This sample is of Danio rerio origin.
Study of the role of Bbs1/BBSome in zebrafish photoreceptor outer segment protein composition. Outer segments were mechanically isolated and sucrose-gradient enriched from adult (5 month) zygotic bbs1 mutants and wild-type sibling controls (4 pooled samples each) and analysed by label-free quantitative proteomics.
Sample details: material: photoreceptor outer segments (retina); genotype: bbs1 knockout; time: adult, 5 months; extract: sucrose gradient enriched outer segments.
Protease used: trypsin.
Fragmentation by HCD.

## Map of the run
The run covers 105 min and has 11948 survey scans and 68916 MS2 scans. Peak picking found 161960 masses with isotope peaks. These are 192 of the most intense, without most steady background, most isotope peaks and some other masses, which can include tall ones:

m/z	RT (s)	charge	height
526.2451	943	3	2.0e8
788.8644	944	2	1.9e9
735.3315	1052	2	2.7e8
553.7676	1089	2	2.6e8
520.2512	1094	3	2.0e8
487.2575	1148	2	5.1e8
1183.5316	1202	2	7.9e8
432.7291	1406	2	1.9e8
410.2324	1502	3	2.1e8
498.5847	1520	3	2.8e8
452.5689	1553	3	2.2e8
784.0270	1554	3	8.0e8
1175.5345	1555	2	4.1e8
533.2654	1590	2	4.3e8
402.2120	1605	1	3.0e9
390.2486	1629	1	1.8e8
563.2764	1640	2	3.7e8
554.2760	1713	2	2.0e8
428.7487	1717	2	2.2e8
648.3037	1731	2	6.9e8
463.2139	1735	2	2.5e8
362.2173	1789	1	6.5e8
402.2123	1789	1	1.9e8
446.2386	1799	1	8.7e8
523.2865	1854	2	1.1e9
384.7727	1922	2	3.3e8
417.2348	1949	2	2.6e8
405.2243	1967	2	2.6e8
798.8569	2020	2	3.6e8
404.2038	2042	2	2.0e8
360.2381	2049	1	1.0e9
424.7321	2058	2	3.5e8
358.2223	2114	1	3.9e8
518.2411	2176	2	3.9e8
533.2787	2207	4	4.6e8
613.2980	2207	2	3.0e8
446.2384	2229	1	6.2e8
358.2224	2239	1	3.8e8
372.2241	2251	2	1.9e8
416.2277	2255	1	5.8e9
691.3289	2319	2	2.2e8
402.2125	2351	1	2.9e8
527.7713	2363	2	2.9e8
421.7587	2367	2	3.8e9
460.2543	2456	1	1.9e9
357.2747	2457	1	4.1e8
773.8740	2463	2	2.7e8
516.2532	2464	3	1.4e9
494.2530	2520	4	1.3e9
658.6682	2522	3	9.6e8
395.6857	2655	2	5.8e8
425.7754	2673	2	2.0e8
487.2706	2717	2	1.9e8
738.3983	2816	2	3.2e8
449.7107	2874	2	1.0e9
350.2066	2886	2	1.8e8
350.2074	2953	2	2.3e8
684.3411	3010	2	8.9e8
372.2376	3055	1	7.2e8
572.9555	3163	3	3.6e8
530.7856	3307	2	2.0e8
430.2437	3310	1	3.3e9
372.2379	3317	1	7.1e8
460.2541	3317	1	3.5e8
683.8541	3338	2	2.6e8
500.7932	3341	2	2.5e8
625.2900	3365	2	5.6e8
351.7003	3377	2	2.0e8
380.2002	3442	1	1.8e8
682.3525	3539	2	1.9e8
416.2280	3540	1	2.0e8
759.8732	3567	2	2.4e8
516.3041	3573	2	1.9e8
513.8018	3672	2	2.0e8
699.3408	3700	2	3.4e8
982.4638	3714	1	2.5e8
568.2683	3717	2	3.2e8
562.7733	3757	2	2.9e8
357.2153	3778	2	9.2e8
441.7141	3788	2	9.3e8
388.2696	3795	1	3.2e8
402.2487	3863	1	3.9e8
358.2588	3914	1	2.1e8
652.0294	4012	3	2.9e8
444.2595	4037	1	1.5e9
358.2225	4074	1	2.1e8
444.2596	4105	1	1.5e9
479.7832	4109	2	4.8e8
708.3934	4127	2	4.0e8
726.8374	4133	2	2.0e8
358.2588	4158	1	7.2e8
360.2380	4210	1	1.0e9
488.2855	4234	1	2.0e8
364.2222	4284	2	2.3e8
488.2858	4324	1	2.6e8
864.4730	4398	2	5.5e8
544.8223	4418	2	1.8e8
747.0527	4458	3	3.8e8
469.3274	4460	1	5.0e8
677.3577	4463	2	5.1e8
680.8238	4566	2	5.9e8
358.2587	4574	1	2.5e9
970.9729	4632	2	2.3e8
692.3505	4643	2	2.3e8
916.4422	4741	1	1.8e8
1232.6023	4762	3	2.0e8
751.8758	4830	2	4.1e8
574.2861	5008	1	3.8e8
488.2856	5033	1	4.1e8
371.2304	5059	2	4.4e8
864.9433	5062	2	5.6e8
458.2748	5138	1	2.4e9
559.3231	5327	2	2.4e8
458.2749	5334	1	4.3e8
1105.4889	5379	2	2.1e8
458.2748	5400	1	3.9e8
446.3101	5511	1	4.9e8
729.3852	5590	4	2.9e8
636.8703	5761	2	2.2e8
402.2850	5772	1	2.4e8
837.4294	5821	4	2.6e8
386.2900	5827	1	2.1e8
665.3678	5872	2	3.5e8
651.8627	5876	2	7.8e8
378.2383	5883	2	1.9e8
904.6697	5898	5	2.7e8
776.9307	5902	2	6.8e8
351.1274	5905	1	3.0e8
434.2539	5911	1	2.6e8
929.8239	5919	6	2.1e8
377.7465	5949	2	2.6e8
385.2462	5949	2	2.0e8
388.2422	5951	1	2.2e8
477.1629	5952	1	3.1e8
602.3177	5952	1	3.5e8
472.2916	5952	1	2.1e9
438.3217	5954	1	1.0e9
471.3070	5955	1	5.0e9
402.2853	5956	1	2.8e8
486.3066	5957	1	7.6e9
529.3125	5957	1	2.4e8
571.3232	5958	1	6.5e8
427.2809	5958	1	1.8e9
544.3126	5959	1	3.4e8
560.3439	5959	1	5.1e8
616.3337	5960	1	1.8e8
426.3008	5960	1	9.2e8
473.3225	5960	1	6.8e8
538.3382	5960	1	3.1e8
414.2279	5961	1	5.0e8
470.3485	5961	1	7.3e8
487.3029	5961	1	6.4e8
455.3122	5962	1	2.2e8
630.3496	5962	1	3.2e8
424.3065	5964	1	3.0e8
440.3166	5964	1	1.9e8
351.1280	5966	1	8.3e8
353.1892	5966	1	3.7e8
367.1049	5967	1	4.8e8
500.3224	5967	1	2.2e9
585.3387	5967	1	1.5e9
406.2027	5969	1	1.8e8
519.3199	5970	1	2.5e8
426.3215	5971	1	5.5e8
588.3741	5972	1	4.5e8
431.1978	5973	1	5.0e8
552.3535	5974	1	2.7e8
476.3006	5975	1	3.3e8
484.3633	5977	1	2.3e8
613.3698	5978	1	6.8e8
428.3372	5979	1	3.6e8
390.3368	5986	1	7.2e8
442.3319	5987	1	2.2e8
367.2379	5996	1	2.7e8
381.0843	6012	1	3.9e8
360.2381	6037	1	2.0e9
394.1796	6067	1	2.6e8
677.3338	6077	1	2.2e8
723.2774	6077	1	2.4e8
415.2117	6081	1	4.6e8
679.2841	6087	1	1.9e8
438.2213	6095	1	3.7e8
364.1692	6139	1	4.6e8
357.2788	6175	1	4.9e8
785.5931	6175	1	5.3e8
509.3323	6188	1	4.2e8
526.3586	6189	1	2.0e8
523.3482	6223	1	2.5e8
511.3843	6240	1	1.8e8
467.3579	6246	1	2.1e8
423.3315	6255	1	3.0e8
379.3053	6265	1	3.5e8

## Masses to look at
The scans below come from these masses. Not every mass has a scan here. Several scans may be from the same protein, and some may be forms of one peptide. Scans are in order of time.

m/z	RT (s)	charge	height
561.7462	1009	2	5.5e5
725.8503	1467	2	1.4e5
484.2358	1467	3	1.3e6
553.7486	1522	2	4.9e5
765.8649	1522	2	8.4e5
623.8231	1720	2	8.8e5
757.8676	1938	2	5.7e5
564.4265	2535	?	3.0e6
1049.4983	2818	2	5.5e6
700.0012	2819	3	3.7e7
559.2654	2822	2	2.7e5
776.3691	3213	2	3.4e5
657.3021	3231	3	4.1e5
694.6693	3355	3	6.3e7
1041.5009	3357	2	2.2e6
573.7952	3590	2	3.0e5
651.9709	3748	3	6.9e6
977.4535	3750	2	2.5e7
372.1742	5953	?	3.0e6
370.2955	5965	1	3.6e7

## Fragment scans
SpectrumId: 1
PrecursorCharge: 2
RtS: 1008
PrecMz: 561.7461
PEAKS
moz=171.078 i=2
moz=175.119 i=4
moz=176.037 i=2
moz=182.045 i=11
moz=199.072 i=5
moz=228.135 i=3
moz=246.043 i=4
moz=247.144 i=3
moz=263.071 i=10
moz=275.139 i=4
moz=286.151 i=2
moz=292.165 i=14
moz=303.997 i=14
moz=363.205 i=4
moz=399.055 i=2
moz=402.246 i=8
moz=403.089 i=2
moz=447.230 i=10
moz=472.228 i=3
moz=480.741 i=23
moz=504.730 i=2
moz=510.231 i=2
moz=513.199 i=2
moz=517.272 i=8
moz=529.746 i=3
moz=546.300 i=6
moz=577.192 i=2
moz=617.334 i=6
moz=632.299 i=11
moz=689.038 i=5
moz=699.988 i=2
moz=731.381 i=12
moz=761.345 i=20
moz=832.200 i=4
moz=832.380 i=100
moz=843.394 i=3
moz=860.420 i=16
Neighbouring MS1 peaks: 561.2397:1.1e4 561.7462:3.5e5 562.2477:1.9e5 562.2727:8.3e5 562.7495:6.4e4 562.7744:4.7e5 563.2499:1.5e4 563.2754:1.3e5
Plausible peptides:
1) DM[Oxidation]ENAVNTGR (confidence 0.99)
Protein: Delta-1-pyrroline-5-carboxylate synthase (aldh18a1, A0A8M3B4R7)
Ion assignments:
175.12	y1+
199.07	b2-CH4SO+
263.07	b2+
447.23	y4+
529.75	p-CH4SO++
546.30	y5+
577.19	b5+
617.33	y6+
731.38	y7+
843.39	y8-NH3+
860.42	y8+
Likely also present: YKAEDDVQR (2+), giving b2+ 292.17, b3+ 363.21, y3+ 402.25, y4+ 517.27, y5+ 632.30, y6+ 761.35, y7+ 832.38

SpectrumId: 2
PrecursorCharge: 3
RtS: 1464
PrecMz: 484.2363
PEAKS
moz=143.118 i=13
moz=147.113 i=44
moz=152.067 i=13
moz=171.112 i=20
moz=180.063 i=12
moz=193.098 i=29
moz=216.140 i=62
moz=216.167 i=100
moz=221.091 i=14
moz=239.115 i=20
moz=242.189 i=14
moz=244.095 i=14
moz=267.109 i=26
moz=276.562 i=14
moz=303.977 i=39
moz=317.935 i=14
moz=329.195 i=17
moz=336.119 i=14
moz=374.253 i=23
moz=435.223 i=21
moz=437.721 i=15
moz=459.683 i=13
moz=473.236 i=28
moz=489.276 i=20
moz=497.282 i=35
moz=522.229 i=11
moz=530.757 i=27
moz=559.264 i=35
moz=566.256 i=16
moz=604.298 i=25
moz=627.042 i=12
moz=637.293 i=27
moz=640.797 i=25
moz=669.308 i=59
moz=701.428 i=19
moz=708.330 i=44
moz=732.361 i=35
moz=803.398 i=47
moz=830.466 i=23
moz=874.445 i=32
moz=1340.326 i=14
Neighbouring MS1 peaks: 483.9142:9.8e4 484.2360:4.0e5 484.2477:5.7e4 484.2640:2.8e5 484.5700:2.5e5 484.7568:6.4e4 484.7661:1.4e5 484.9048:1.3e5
Plausible peptides:
1) IGYGDAAAQDDARK (confidence 0.99)
Protein: Guanine nucleotide-binding protein (G protein), alpha transducing activity polypeptide 1 (gnat1, Q90WX6)
Ion assignments:
143.12	a2+
147.11	y1+
171.11	b2+
193.10	int GY-CO
221.09	int GY
336.12	int YGD
374.25	y3+
437.72	y8++
473.24	y9++
489.28	y4+
530.76	y10++
559.26	y11++
604.30	y5+
640.80	y12++
669.31	y13++
732.36	y6+
803.40	y7+
874.45	y8+

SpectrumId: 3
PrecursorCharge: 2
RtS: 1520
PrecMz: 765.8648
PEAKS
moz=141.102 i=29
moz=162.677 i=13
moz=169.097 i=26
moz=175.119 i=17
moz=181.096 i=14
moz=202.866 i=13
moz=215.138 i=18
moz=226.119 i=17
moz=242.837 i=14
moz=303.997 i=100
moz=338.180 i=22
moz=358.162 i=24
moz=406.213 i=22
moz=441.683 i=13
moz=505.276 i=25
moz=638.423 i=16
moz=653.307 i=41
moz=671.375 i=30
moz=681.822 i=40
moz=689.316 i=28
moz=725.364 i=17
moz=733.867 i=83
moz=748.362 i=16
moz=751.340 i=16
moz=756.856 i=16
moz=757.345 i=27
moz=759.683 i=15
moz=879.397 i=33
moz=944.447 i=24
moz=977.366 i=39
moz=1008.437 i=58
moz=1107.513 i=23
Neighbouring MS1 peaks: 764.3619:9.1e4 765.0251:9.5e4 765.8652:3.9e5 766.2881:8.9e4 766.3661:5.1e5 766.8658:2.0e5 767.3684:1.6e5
Plausible peptides:
1) PAGPTVEQQTEM[Oxidation]AR (confidence 0.99)
Protein: Delta-1-pyrroline-5-carboxylate synthase (aldh18a1, A0A8M3B4R7)
Ion assignments:
141.10	a2+
169.10	b2+
175.12	y1+
226.12	b3+
406.21	b5-H2O+
505.28	b6-H2O+
653.31	y11++
681.82	y12++
733.87	p-CH4SO++
751.34	y6+
756.86	p-H2O++
757.35	p-NH3++
879.40	y7+
944.45	y8-CH4SO+
1008.44	y8+
1107.51	y9+

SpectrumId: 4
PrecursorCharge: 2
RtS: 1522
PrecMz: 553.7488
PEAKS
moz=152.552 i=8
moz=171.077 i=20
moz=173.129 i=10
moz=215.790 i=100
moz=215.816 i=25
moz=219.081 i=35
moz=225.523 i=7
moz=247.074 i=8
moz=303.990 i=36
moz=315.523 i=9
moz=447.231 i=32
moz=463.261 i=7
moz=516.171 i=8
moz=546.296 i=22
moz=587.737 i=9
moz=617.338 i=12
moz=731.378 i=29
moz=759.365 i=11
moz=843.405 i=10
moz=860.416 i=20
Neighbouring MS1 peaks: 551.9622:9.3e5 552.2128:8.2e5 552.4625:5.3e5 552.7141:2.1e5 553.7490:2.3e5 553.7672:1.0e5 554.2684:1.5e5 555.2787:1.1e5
Relative to scan 1, the neutral mass is about 15.99 Da lighter. Shared peaks include that scan's y4+, y5+, y6+, y7+ and y8+. Shifted by that mass: scan 1's b2+ to 247.07.
Plausible peptides:
1) DMENAVNTGR (confidence 0.99)
Protein: Delta-1-pyrroline-5-carboxylate synthase (aldh18a1, A0A8M3B4R7)
Ion assignments:
219.08	a2+
247.07	b2+
447.23	y4+
546.30	y5+
617.34	y6+
731.38	y7+
843.41	y8-NH3+
860.42	y8+

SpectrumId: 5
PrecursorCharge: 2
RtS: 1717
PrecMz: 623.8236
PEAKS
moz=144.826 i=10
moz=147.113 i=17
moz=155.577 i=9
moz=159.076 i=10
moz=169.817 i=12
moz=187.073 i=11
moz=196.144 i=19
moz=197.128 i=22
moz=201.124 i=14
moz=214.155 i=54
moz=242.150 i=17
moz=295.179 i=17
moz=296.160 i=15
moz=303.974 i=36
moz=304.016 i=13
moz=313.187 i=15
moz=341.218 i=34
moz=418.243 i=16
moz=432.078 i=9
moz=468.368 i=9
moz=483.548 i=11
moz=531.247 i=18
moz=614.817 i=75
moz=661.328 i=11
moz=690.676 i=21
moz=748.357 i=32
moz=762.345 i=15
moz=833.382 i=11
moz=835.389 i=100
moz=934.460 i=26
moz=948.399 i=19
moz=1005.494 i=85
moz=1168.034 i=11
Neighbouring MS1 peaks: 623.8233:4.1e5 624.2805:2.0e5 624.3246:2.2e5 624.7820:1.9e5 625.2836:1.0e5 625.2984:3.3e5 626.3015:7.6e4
Plausible peptides:
1) QIAVSSQDSVGR (confidence 0.99)
Protein: Delta-1-pyrroline-5-carboxylate synthase (aldh18a1, A0A8M3B4R7)
Ion assignments:
214.16	a2+
242.15	b2+
295.18	b3-H2O+
296.16	b3-NH3+
313.19	b3+
418.24	y4+
614.82	p-H2O++
661.33	y6+
748.36	y7+
835.39	y8+
934.46	y9+
1005.49	y10+

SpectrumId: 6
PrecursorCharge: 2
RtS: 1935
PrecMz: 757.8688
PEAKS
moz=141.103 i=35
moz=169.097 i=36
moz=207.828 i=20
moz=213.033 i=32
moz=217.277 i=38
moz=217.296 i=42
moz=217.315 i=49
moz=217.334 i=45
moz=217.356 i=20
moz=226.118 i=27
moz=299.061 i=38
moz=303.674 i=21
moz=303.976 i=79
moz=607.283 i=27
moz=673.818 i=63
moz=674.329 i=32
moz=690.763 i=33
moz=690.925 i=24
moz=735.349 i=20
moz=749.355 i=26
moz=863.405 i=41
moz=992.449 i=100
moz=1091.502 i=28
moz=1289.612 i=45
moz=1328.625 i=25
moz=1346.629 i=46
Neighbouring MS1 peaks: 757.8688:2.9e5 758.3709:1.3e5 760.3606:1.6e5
Against scan 3, the neutral mass is about 15.99 Da lighter. Shared peaks include that scan's b2+ and b3+. Shifted by that mass, divided by the ion's charge: scan 3's y6+ to 735.35, y7+ to 863.41, y8+ to 992.45, y9+ to 1091.50, y12++ to 673.82.
Plausible peptides:
1) PAGPTVEQQTEMAR (confidence 0.99)
Protein: Delta-1-pyrroline-5-carboxylate synthase (aldh18a1, A0A8M3B4R7)
Ion assignments:
141.10	a2+
169.10	b2+
226.12	b3+
607.28	y5+
673.82	y12++
735.35	y6+
749.36	p-NH3++
863.41	y7+
992.45	y8+
1091.50	y9+
1289.61	y11+
1328.63	y12-H2O+
1346.63	y12+

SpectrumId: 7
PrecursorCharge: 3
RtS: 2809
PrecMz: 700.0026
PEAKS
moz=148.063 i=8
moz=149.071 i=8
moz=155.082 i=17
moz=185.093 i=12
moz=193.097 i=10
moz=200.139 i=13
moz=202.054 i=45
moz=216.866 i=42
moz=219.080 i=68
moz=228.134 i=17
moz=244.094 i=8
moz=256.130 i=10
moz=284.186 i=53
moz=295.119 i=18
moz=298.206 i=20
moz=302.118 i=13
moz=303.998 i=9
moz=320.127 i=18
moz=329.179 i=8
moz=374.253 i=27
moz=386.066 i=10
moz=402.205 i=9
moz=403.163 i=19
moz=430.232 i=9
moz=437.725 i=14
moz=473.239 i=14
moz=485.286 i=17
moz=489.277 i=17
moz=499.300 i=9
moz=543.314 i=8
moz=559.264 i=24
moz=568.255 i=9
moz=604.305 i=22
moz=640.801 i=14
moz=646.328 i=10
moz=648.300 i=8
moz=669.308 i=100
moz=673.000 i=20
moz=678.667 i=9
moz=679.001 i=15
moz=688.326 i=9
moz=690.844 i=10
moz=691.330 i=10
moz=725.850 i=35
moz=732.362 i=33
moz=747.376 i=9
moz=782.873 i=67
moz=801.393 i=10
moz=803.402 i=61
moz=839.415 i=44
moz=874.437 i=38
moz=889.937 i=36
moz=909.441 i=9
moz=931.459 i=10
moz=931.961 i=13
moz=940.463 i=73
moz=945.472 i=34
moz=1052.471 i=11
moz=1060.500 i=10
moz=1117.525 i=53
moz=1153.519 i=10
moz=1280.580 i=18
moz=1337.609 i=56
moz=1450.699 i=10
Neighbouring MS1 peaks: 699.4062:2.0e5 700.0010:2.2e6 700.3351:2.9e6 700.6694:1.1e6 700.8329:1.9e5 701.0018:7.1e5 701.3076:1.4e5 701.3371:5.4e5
Against scan 2, the neutral mass is about 647.30 Da heavier. Recurring here: that scan's y6+, y7+, y8+, y8++, y9++, y11++, y12++ and y13++.
Plausible peptides:
1) AM[Oxidation]TTLNIGYGDAAAQDDARK (confidence 0.99)
Protein: Guanine nucleotide-binding protein (G protein), alpha transducing activity polypeptide 1 (gnat1, Q90WX6)
Ion assignments:
155.08	b2-CH4SO+
200.14	int LN-CO
219.08	b2+
228.13	int LN
244.09	int QD
256.13	b3-CH4SO+
302.12	b3-H2O+
320.13	b3+
374.25	y3+
402.21	y7++
403.16	b4-H2O+
430.23	int TTLN
437.73	y8++
473.24	y9++
489.28	y4+
559.26	y11++
604.31	y5+
640.80	y12++
648.30	b6+
669.31	y13++
678.67	p-CH4SO+++
679.00	p-CH4SO+++ isotope
725.85	y14++
732.36	y6+
782.87	y15++
801.39	b8-NH3+
803.40	y7+
839.42	y16++
874.44	y8+
889.94	y17++
931.46	y18-H2O++
931.96	y18-NH3++
940.46	y18++
945.47	y9+
1060.50	y10+
1117.53	y11+
1153.52	b11+
1280.58	y12+
1337.61	y13+
1450.70	y14+

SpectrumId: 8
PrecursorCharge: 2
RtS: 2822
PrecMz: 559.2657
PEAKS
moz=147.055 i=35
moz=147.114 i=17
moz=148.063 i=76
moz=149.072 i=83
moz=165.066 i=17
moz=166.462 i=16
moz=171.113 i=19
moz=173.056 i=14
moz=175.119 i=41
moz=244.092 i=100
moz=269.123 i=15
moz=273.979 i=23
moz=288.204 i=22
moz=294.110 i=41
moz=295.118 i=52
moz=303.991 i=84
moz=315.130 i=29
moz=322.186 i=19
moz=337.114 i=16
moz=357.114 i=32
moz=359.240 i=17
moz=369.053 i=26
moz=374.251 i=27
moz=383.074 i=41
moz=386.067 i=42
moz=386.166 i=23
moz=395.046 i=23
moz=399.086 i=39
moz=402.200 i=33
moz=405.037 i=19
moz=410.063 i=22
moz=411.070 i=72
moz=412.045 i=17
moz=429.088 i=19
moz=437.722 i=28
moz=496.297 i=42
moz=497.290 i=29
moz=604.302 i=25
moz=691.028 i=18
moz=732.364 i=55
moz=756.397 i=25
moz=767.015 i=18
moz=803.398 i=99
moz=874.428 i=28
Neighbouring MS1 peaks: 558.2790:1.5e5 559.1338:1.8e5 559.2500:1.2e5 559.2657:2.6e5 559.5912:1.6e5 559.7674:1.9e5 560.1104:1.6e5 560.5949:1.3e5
Against scan 2, the neutral mass is about 333.17 Da lighter. The peaks in common include scan 2's y1+, y3+, y5+, y6+, y7+, y8+ and y8++.
Plausible peptides:
1) GDAAAQDDARK (confidence 0.99)
Protein: Guanine nucleotide-binding protein (G protein), alpha transducing activity polypeptide 1 (gnat1, Q90WX6)
Ion assignments:
147.11	y1+
173.06	b2+
244.09	b3+
315.13	b4+
374.25	y3+
386.17	b5+
402.20	y7++
437.72	y8++
604.30	y5+
732.36	y6+
803.40	y7+
874.43	y8+

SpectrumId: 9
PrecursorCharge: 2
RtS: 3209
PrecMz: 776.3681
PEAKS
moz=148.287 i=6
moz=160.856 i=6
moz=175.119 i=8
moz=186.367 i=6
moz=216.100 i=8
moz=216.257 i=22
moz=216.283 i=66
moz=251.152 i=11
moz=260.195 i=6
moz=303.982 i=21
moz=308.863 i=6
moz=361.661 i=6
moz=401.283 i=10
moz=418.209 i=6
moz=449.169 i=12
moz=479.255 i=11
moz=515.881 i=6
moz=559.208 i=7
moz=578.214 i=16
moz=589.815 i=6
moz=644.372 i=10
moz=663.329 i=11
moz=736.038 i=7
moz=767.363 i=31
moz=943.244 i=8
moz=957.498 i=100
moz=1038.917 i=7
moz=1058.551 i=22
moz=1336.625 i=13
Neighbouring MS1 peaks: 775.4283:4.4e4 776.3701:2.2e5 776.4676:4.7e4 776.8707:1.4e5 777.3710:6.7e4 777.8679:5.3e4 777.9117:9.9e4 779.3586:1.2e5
Plausible peptides:
1) QSDYTPTDQDLLR (confidence 0.99)
Protein: a variant or close relative of Guanine nucleotide-binding protein (G protein), alpha transducing activity polypeptide 1 (gnat1, Q90WX6)
Ion assignments:
175.12	y1+
216.10	b2+
401.28	y3+
479.26	y8++
578.21	b5-NH3+
644.37	y5+
767.36	p-H2O++
957.50	y8+
1058.55	y9+
1336.63	y11+

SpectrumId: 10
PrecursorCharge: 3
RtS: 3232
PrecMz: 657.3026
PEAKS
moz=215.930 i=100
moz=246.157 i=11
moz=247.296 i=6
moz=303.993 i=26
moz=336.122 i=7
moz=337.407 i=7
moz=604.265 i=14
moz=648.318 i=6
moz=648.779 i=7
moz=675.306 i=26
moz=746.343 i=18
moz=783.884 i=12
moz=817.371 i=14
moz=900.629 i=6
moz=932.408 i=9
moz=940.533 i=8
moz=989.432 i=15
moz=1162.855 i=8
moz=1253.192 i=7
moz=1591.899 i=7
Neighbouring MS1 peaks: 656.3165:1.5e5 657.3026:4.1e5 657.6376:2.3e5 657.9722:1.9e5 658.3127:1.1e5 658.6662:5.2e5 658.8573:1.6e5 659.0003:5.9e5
Relative to scan 7, the neutral mass is about 128.10 Da lighter. Shifted by that mass: that scan's y3+ to 246.16 (y2+ here), y6+ to 604.27 (y5+ here), y7+ to 675.31 (y6+ here), y8+ to 746.34 (y7+ here), y9+ to 817.37 (y8+ here).
Plausible peptides:
1) AM[Oxidation]TTLNIGYGDAAAQDDAR (confidence 0.90)
Protein: Guanine nucleotide-binding protein (G protein), alpha transducing activity polypeptide 1 (gnat1, Q90WX6)
Ion assignments:
246.16	y2+
604.27	y5+
675.31	y6+
746.34	y7+
817.37	y8+
932.41	y9+
989.43	y10+

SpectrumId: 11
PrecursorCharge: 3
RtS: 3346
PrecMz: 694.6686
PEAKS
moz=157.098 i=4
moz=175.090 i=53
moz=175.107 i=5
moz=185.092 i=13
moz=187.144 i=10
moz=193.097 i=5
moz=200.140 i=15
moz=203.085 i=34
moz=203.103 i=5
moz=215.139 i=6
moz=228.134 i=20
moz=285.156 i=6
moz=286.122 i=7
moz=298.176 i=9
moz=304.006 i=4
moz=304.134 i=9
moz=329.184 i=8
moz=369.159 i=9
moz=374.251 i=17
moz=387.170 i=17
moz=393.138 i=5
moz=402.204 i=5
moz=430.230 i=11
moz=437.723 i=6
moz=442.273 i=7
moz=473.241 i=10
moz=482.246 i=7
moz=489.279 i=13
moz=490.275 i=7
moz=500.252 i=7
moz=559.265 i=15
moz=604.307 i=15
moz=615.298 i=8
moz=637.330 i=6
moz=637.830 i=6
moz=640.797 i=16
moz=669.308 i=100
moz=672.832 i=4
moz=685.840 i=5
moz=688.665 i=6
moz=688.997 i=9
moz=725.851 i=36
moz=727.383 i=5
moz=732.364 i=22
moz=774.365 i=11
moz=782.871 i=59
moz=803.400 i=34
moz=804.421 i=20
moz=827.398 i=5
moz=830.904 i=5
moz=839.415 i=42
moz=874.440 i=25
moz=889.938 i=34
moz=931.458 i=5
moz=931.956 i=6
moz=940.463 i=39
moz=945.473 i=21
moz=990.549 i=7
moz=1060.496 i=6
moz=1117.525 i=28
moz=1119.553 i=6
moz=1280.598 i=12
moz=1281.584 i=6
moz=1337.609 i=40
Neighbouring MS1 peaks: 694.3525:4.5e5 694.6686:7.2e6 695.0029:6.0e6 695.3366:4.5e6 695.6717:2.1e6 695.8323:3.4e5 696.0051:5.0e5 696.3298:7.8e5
Relative to scan 7, this peptide measures about 16.00 Da lighter. Recurring here: scan 7's y12++, y13+, y13++, y14++, y15++, y16++, y17++ and y18++. Shifted by that mass: that scan's b2+ to 203.09, b3+ to 304.13.
Plausible peptides:
1) AMTTLNIGYGDAAAQDDARK (confidence 0.99)
Protein: Guanine nucleotide-binding protein (G protein), alpha transducing activity polypeptide 1 (gnat1, Q90WX6)
Ion assignments:
175.09	a2+
175.11	int TT-CO
185.09	int TT-H2O
187.14	int TL-CO
200.14	int LN-CO
203.09	b2+
203.10	int TT
215.14	int TL
228.13	int LN
285.16	int NIG
286.12	b3-H2O+
304.13	b3+
329.18	int TLN
374.25	y3+
387.17	b4-H2O+
393.14	int GYGD
402.20	y7++
430.23	int TTLN
437.72	y8++
473.24	y9++
489.28	y4+
500.25	b5-H2O+
559.27	y11++
604.31	y5+
640.80	y12++
669.31	y13++
688.67	p-H2O+++
689.00	p-NH3+++
725.85	y14++
727.38	b7-H2O+
732.36	y6+
774.37	y15-NH3++
782.87	y15++
803.40	y7+
830.90	y16-NH3++
839.42	y16++
874.44	y8+
889.94	y17++
931.46	y18-H2O++
931.96	y18-NH3++
940.46	y18++
945.47	y9+
1060.50	y10+
1117.53	y11+
1280.60	y12+
1337.61	y13+

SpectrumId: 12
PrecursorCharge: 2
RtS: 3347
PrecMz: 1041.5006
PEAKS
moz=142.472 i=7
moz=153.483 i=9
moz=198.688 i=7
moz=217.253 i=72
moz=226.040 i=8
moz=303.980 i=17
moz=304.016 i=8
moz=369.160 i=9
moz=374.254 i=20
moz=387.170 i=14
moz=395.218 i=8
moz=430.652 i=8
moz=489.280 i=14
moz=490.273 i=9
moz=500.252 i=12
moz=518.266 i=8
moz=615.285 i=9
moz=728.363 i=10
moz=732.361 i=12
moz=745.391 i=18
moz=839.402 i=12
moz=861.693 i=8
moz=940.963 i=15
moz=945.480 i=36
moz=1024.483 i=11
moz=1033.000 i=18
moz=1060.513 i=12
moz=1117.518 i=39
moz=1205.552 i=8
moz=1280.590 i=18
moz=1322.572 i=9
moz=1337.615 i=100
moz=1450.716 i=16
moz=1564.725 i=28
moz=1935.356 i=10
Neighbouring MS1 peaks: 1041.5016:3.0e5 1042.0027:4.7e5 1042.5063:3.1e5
The same neutral mass as scan 11, in a different charge state and at about the same time. Recurring here: scan 11's y4+, y6+, y9+, y10+, y11+, y12+, y13+ and y16++.
Plausible peptides:
1) AMTTLNIGYGDAAAQDDARK (confidence 0.99)
Protein: Guanine nucleotide-binding protein (G protein), alpha transducing activity polypeptide 1 (gnat1, Q90WX6)
Ion assignments:
374.25	y3+
387.17	b4-H2O+
489.28	y4+
490.27	a5+
500.25	b5-H2O+
518.27	b5+
615.29	b6-NH3+
728.36	b7-NH3+
732.36	y6+
745.39	b7+
839.40	y16++
945.48	y9+
1033.00	p-NH3++
1060.51	y10+
1117.52	y11+
1280.59	y12+
1337.62	y13+
1450.72	y14+
1564.73	y15+

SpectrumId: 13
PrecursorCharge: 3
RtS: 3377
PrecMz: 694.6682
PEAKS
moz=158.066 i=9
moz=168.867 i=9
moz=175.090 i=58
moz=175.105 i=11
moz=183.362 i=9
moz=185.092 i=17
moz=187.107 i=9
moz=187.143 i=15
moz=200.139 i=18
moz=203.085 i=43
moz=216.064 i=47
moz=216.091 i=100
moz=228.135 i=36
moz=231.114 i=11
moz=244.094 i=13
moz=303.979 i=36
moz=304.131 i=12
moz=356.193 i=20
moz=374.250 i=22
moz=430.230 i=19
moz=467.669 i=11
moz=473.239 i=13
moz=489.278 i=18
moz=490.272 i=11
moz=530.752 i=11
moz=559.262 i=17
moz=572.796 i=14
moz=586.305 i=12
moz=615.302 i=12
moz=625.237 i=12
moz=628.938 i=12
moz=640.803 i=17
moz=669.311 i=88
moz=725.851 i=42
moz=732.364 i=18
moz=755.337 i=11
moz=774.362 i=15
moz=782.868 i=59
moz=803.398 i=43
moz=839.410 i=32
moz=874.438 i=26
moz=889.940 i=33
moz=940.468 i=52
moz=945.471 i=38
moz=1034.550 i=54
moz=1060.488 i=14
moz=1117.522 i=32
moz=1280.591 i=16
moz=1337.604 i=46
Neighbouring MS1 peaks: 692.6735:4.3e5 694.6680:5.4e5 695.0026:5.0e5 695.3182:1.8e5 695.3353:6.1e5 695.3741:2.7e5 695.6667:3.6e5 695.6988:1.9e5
The same precursor as scan 11. Shared peaks include scan 11's y12++, y13+, y13++, y14++, y15++, y16++, y17++ and y18++.
Plausible peptides:
1) AMTTLNIGYGDAAAQDDARK (confidence 0.99)
Protein: Guanine nucleotide-binding protein (G protein), alpha transducing activity polypeptide 1 (gnat1, Q90WX6)
Ion assignments:
175.09	a2+
200.14	int LN-CO
203.09	b2+
228.14	int LN
244.09	int QD
304.13	b3+
374.25	y3+
430.23	int TTLN
473.24	y9++
489.28	y4+
530.75	y10++
559.26	y11++
640.80	y12++
669.31	y13++
725.85	y14++
732.36	y6+
774.36	y15-NH3++
782.87	y15++
803.40	y7+
839.41	y16++
874.44	y8+
889.94	y17++
940.47	y18++
945.47	y9+
1060.49	y10+
1117.52	y11+
1280.59	y12+
1337.60	y13+

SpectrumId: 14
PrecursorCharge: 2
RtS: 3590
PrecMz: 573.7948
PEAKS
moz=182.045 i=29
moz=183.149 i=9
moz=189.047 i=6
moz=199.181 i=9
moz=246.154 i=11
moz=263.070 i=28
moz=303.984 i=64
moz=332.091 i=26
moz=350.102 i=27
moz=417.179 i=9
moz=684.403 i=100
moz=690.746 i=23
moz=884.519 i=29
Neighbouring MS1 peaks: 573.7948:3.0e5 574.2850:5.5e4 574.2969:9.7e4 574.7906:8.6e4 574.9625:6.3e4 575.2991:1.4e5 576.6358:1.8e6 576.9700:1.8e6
Plausible peptides:
1) DM[Oxidation]SLPVLEAR (confidence 0.90)
Protein: Delta-1-pyrroline-5-carboxylate synthase (aldh18a1, A0A8M3B4R7)
Ion assignments:
246.15	y2+
263.07	b2+
332.09	b3-H2O+
350.10	b3+
684.40	y6+
884.52	y8+

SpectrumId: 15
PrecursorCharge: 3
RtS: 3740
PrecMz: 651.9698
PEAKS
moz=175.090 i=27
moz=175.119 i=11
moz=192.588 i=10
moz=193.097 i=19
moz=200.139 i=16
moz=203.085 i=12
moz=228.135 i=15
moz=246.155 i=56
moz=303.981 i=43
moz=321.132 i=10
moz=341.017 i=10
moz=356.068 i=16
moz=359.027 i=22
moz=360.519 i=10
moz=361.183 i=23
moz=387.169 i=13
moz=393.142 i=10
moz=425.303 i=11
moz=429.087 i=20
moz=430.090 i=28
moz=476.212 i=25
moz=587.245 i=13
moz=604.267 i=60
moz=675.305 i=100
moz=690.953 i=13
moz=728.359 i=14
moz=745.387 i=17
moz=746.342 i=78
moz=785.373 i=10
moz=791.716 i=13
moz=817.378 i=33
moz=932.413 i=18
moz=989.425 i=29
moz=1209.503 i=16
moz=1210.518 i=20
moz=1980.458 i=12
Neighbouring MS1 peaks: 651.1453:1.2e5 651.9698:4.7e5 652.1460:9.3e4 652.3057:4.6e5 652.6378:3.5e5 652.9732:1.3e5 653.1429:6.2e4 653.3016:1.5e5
Relative to scan 10, this peptide measures about 16.00 Da lighter. Recurring here: that scan's y2+, y5+, y6+, y7+, y8+, y9+ and y10+.
Plausible peptides:
1) AMTTLNIGYGDAAAQDDAR (confidence 0.99)
Protein: Guanine nucleotide-binding protein (G protein), alpha transducing activity polypeptide 1 (gnat1, Q90WX6)
Ion assignments:
175.09	a2+
175.12	y1+
200.14	int LN-CO
203.09	b2+
228.14	int LN
246.16	y2+
361.18	y3+
387.17	b4-H2O+
393.14	int GYGD
476.21	y4+
587.25	y5-NH3+
604.27	y5+
675.31	y6+
728.36	b7-NH3+
745.39	b7+
746.34	y7+
817.38	y8+
932.41	y9+
989.43	y10+
1209.50	y12+

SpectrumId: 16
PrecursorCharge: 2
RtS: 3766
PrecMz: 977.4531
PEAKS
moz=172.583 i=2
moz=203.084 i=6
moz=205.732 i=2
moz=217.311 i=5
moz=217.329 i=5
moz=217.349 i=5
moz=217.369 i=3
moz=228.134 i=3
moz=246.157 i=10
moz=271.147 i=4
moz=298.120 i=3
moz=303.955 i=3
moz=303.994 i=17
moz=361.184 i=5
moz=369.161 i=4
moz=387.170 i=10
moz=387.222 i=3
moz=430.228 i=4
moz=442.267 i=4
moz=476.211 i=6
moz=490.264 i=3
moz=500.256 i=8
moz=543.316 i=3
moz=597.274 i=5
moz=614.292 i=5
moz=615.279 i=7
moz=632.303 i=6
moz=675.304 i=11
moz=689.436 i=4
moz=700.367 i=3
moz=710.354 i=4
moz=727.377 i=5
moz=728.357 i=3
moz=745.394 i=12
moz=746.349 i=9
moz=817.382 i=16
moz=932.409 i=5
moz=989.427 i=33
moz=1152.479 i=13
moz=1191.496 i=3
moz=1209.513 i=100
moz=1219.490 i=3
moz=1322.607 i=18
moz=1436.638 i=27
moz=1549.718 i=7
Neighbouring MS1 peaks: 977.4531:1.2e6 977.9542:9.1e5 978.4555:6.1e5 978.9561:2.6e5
Same neutral mass as scan 15, in a different charge state and at about the same time. The peaks in common include that scan's y3+, y4+, y6+, y7+, y8+, y9+, y10+ and y12+.
Plausible peptides:
1) AMTTLNIGYGDAAAQDDAR (confidence 0.99)
Protein: Guanine nucleotide-binding protein (G protein), alpha transducing activity polypeptide 1 (gnat1, Q90WX6)
Ion assignments:
203.08	b2+
228.13	int LN
246.16	y2+
361.18	y3+
387.17	b4-H2O+
430.23	int TTLN
442.27	int TLNI
476.21	y4+
500.26	b5-H2O+
614.29	b6-H2O+
615.28	b6-NH3+
632.30	b6+
675.30	y6+
727.38	b7-H2O+
728.36	b7-NH3+
745.39	b7+
746.35	y7+
817.38	y8+
932.41	y9+
989.43	y10+
1152.48	y11+
1191.50	y12-H2O+
1209.51	y12+
1322.61	y13+
1436.64	y14+
1549.72	y15+

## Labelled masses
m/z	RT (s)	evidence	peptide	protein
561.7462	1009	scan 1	DM[Oxidation]ENAVNTGR	aldh18a1
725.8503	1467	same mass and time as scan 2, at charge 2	IGYGDAAAQDDARK	gnat1
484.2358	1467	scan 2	IGYGDAAAQDDARK	gnat1
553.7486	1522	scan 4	DMENAVNTGR	aldh18a1
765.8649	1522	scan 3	PAGPTVEQQTEM[Oxidation]AR	aldh18a1
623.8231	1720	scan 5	QIAVSSQDSVGR	aldh18a1
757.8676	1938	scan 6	PAGPTVEQQTEMAR	aldh18a1
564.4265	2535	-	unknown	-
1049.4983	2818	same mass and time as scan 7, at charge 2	AM[Oxidation]TTLNIGYGDAAAQDDARK	gnat1
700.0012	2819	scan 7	AM[Oxidation]TTLNIGYGDAAAQDDARK	gnat1
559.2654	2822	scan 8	GDAAAQDDARK	gnat1
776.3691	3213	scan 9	QSDYTPTDQDLLR	a variant or close relative of gnat1
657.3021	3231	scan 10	AM[Oxidation]TTLNIGYGDAAAQDDAR	gnat1
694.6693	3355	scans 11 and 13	AMTTLNIGYGDAAAQDDARK	gnat1
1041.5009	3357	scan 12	AMTTLNIGYGDAAAQDDARK	gnat1
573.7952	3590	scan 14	DM[Oxidation]SLPVLEAR	aldh18a1
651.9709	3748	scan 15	AMTTLNIGYGDAAAQDDAR	gnat1
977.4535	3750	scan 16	AMTTLNIGYGDAAAQDDAR	gnat1
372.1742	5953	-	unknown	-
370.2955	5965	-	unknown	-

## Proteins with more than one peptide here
- Scans 1, 3, 4, 5, 6 and 14: 4 peptides of Delta-1-pyrroline-5-carboxylate synthase (aldh18a1, A0A8M3B4R7). These scans cover residues 153-162, 361-374, 413-422 and 447-458 of its 805 residues.
- Scans 2, 7, 8, 9, 10, 11, 12, 13, 15 and 16: 5 peptides of Guanine nucleotide-binding protein (G protein), alpha transducing activity polypeptide 1 (gnat1, Q90WX6) or of its close relatives.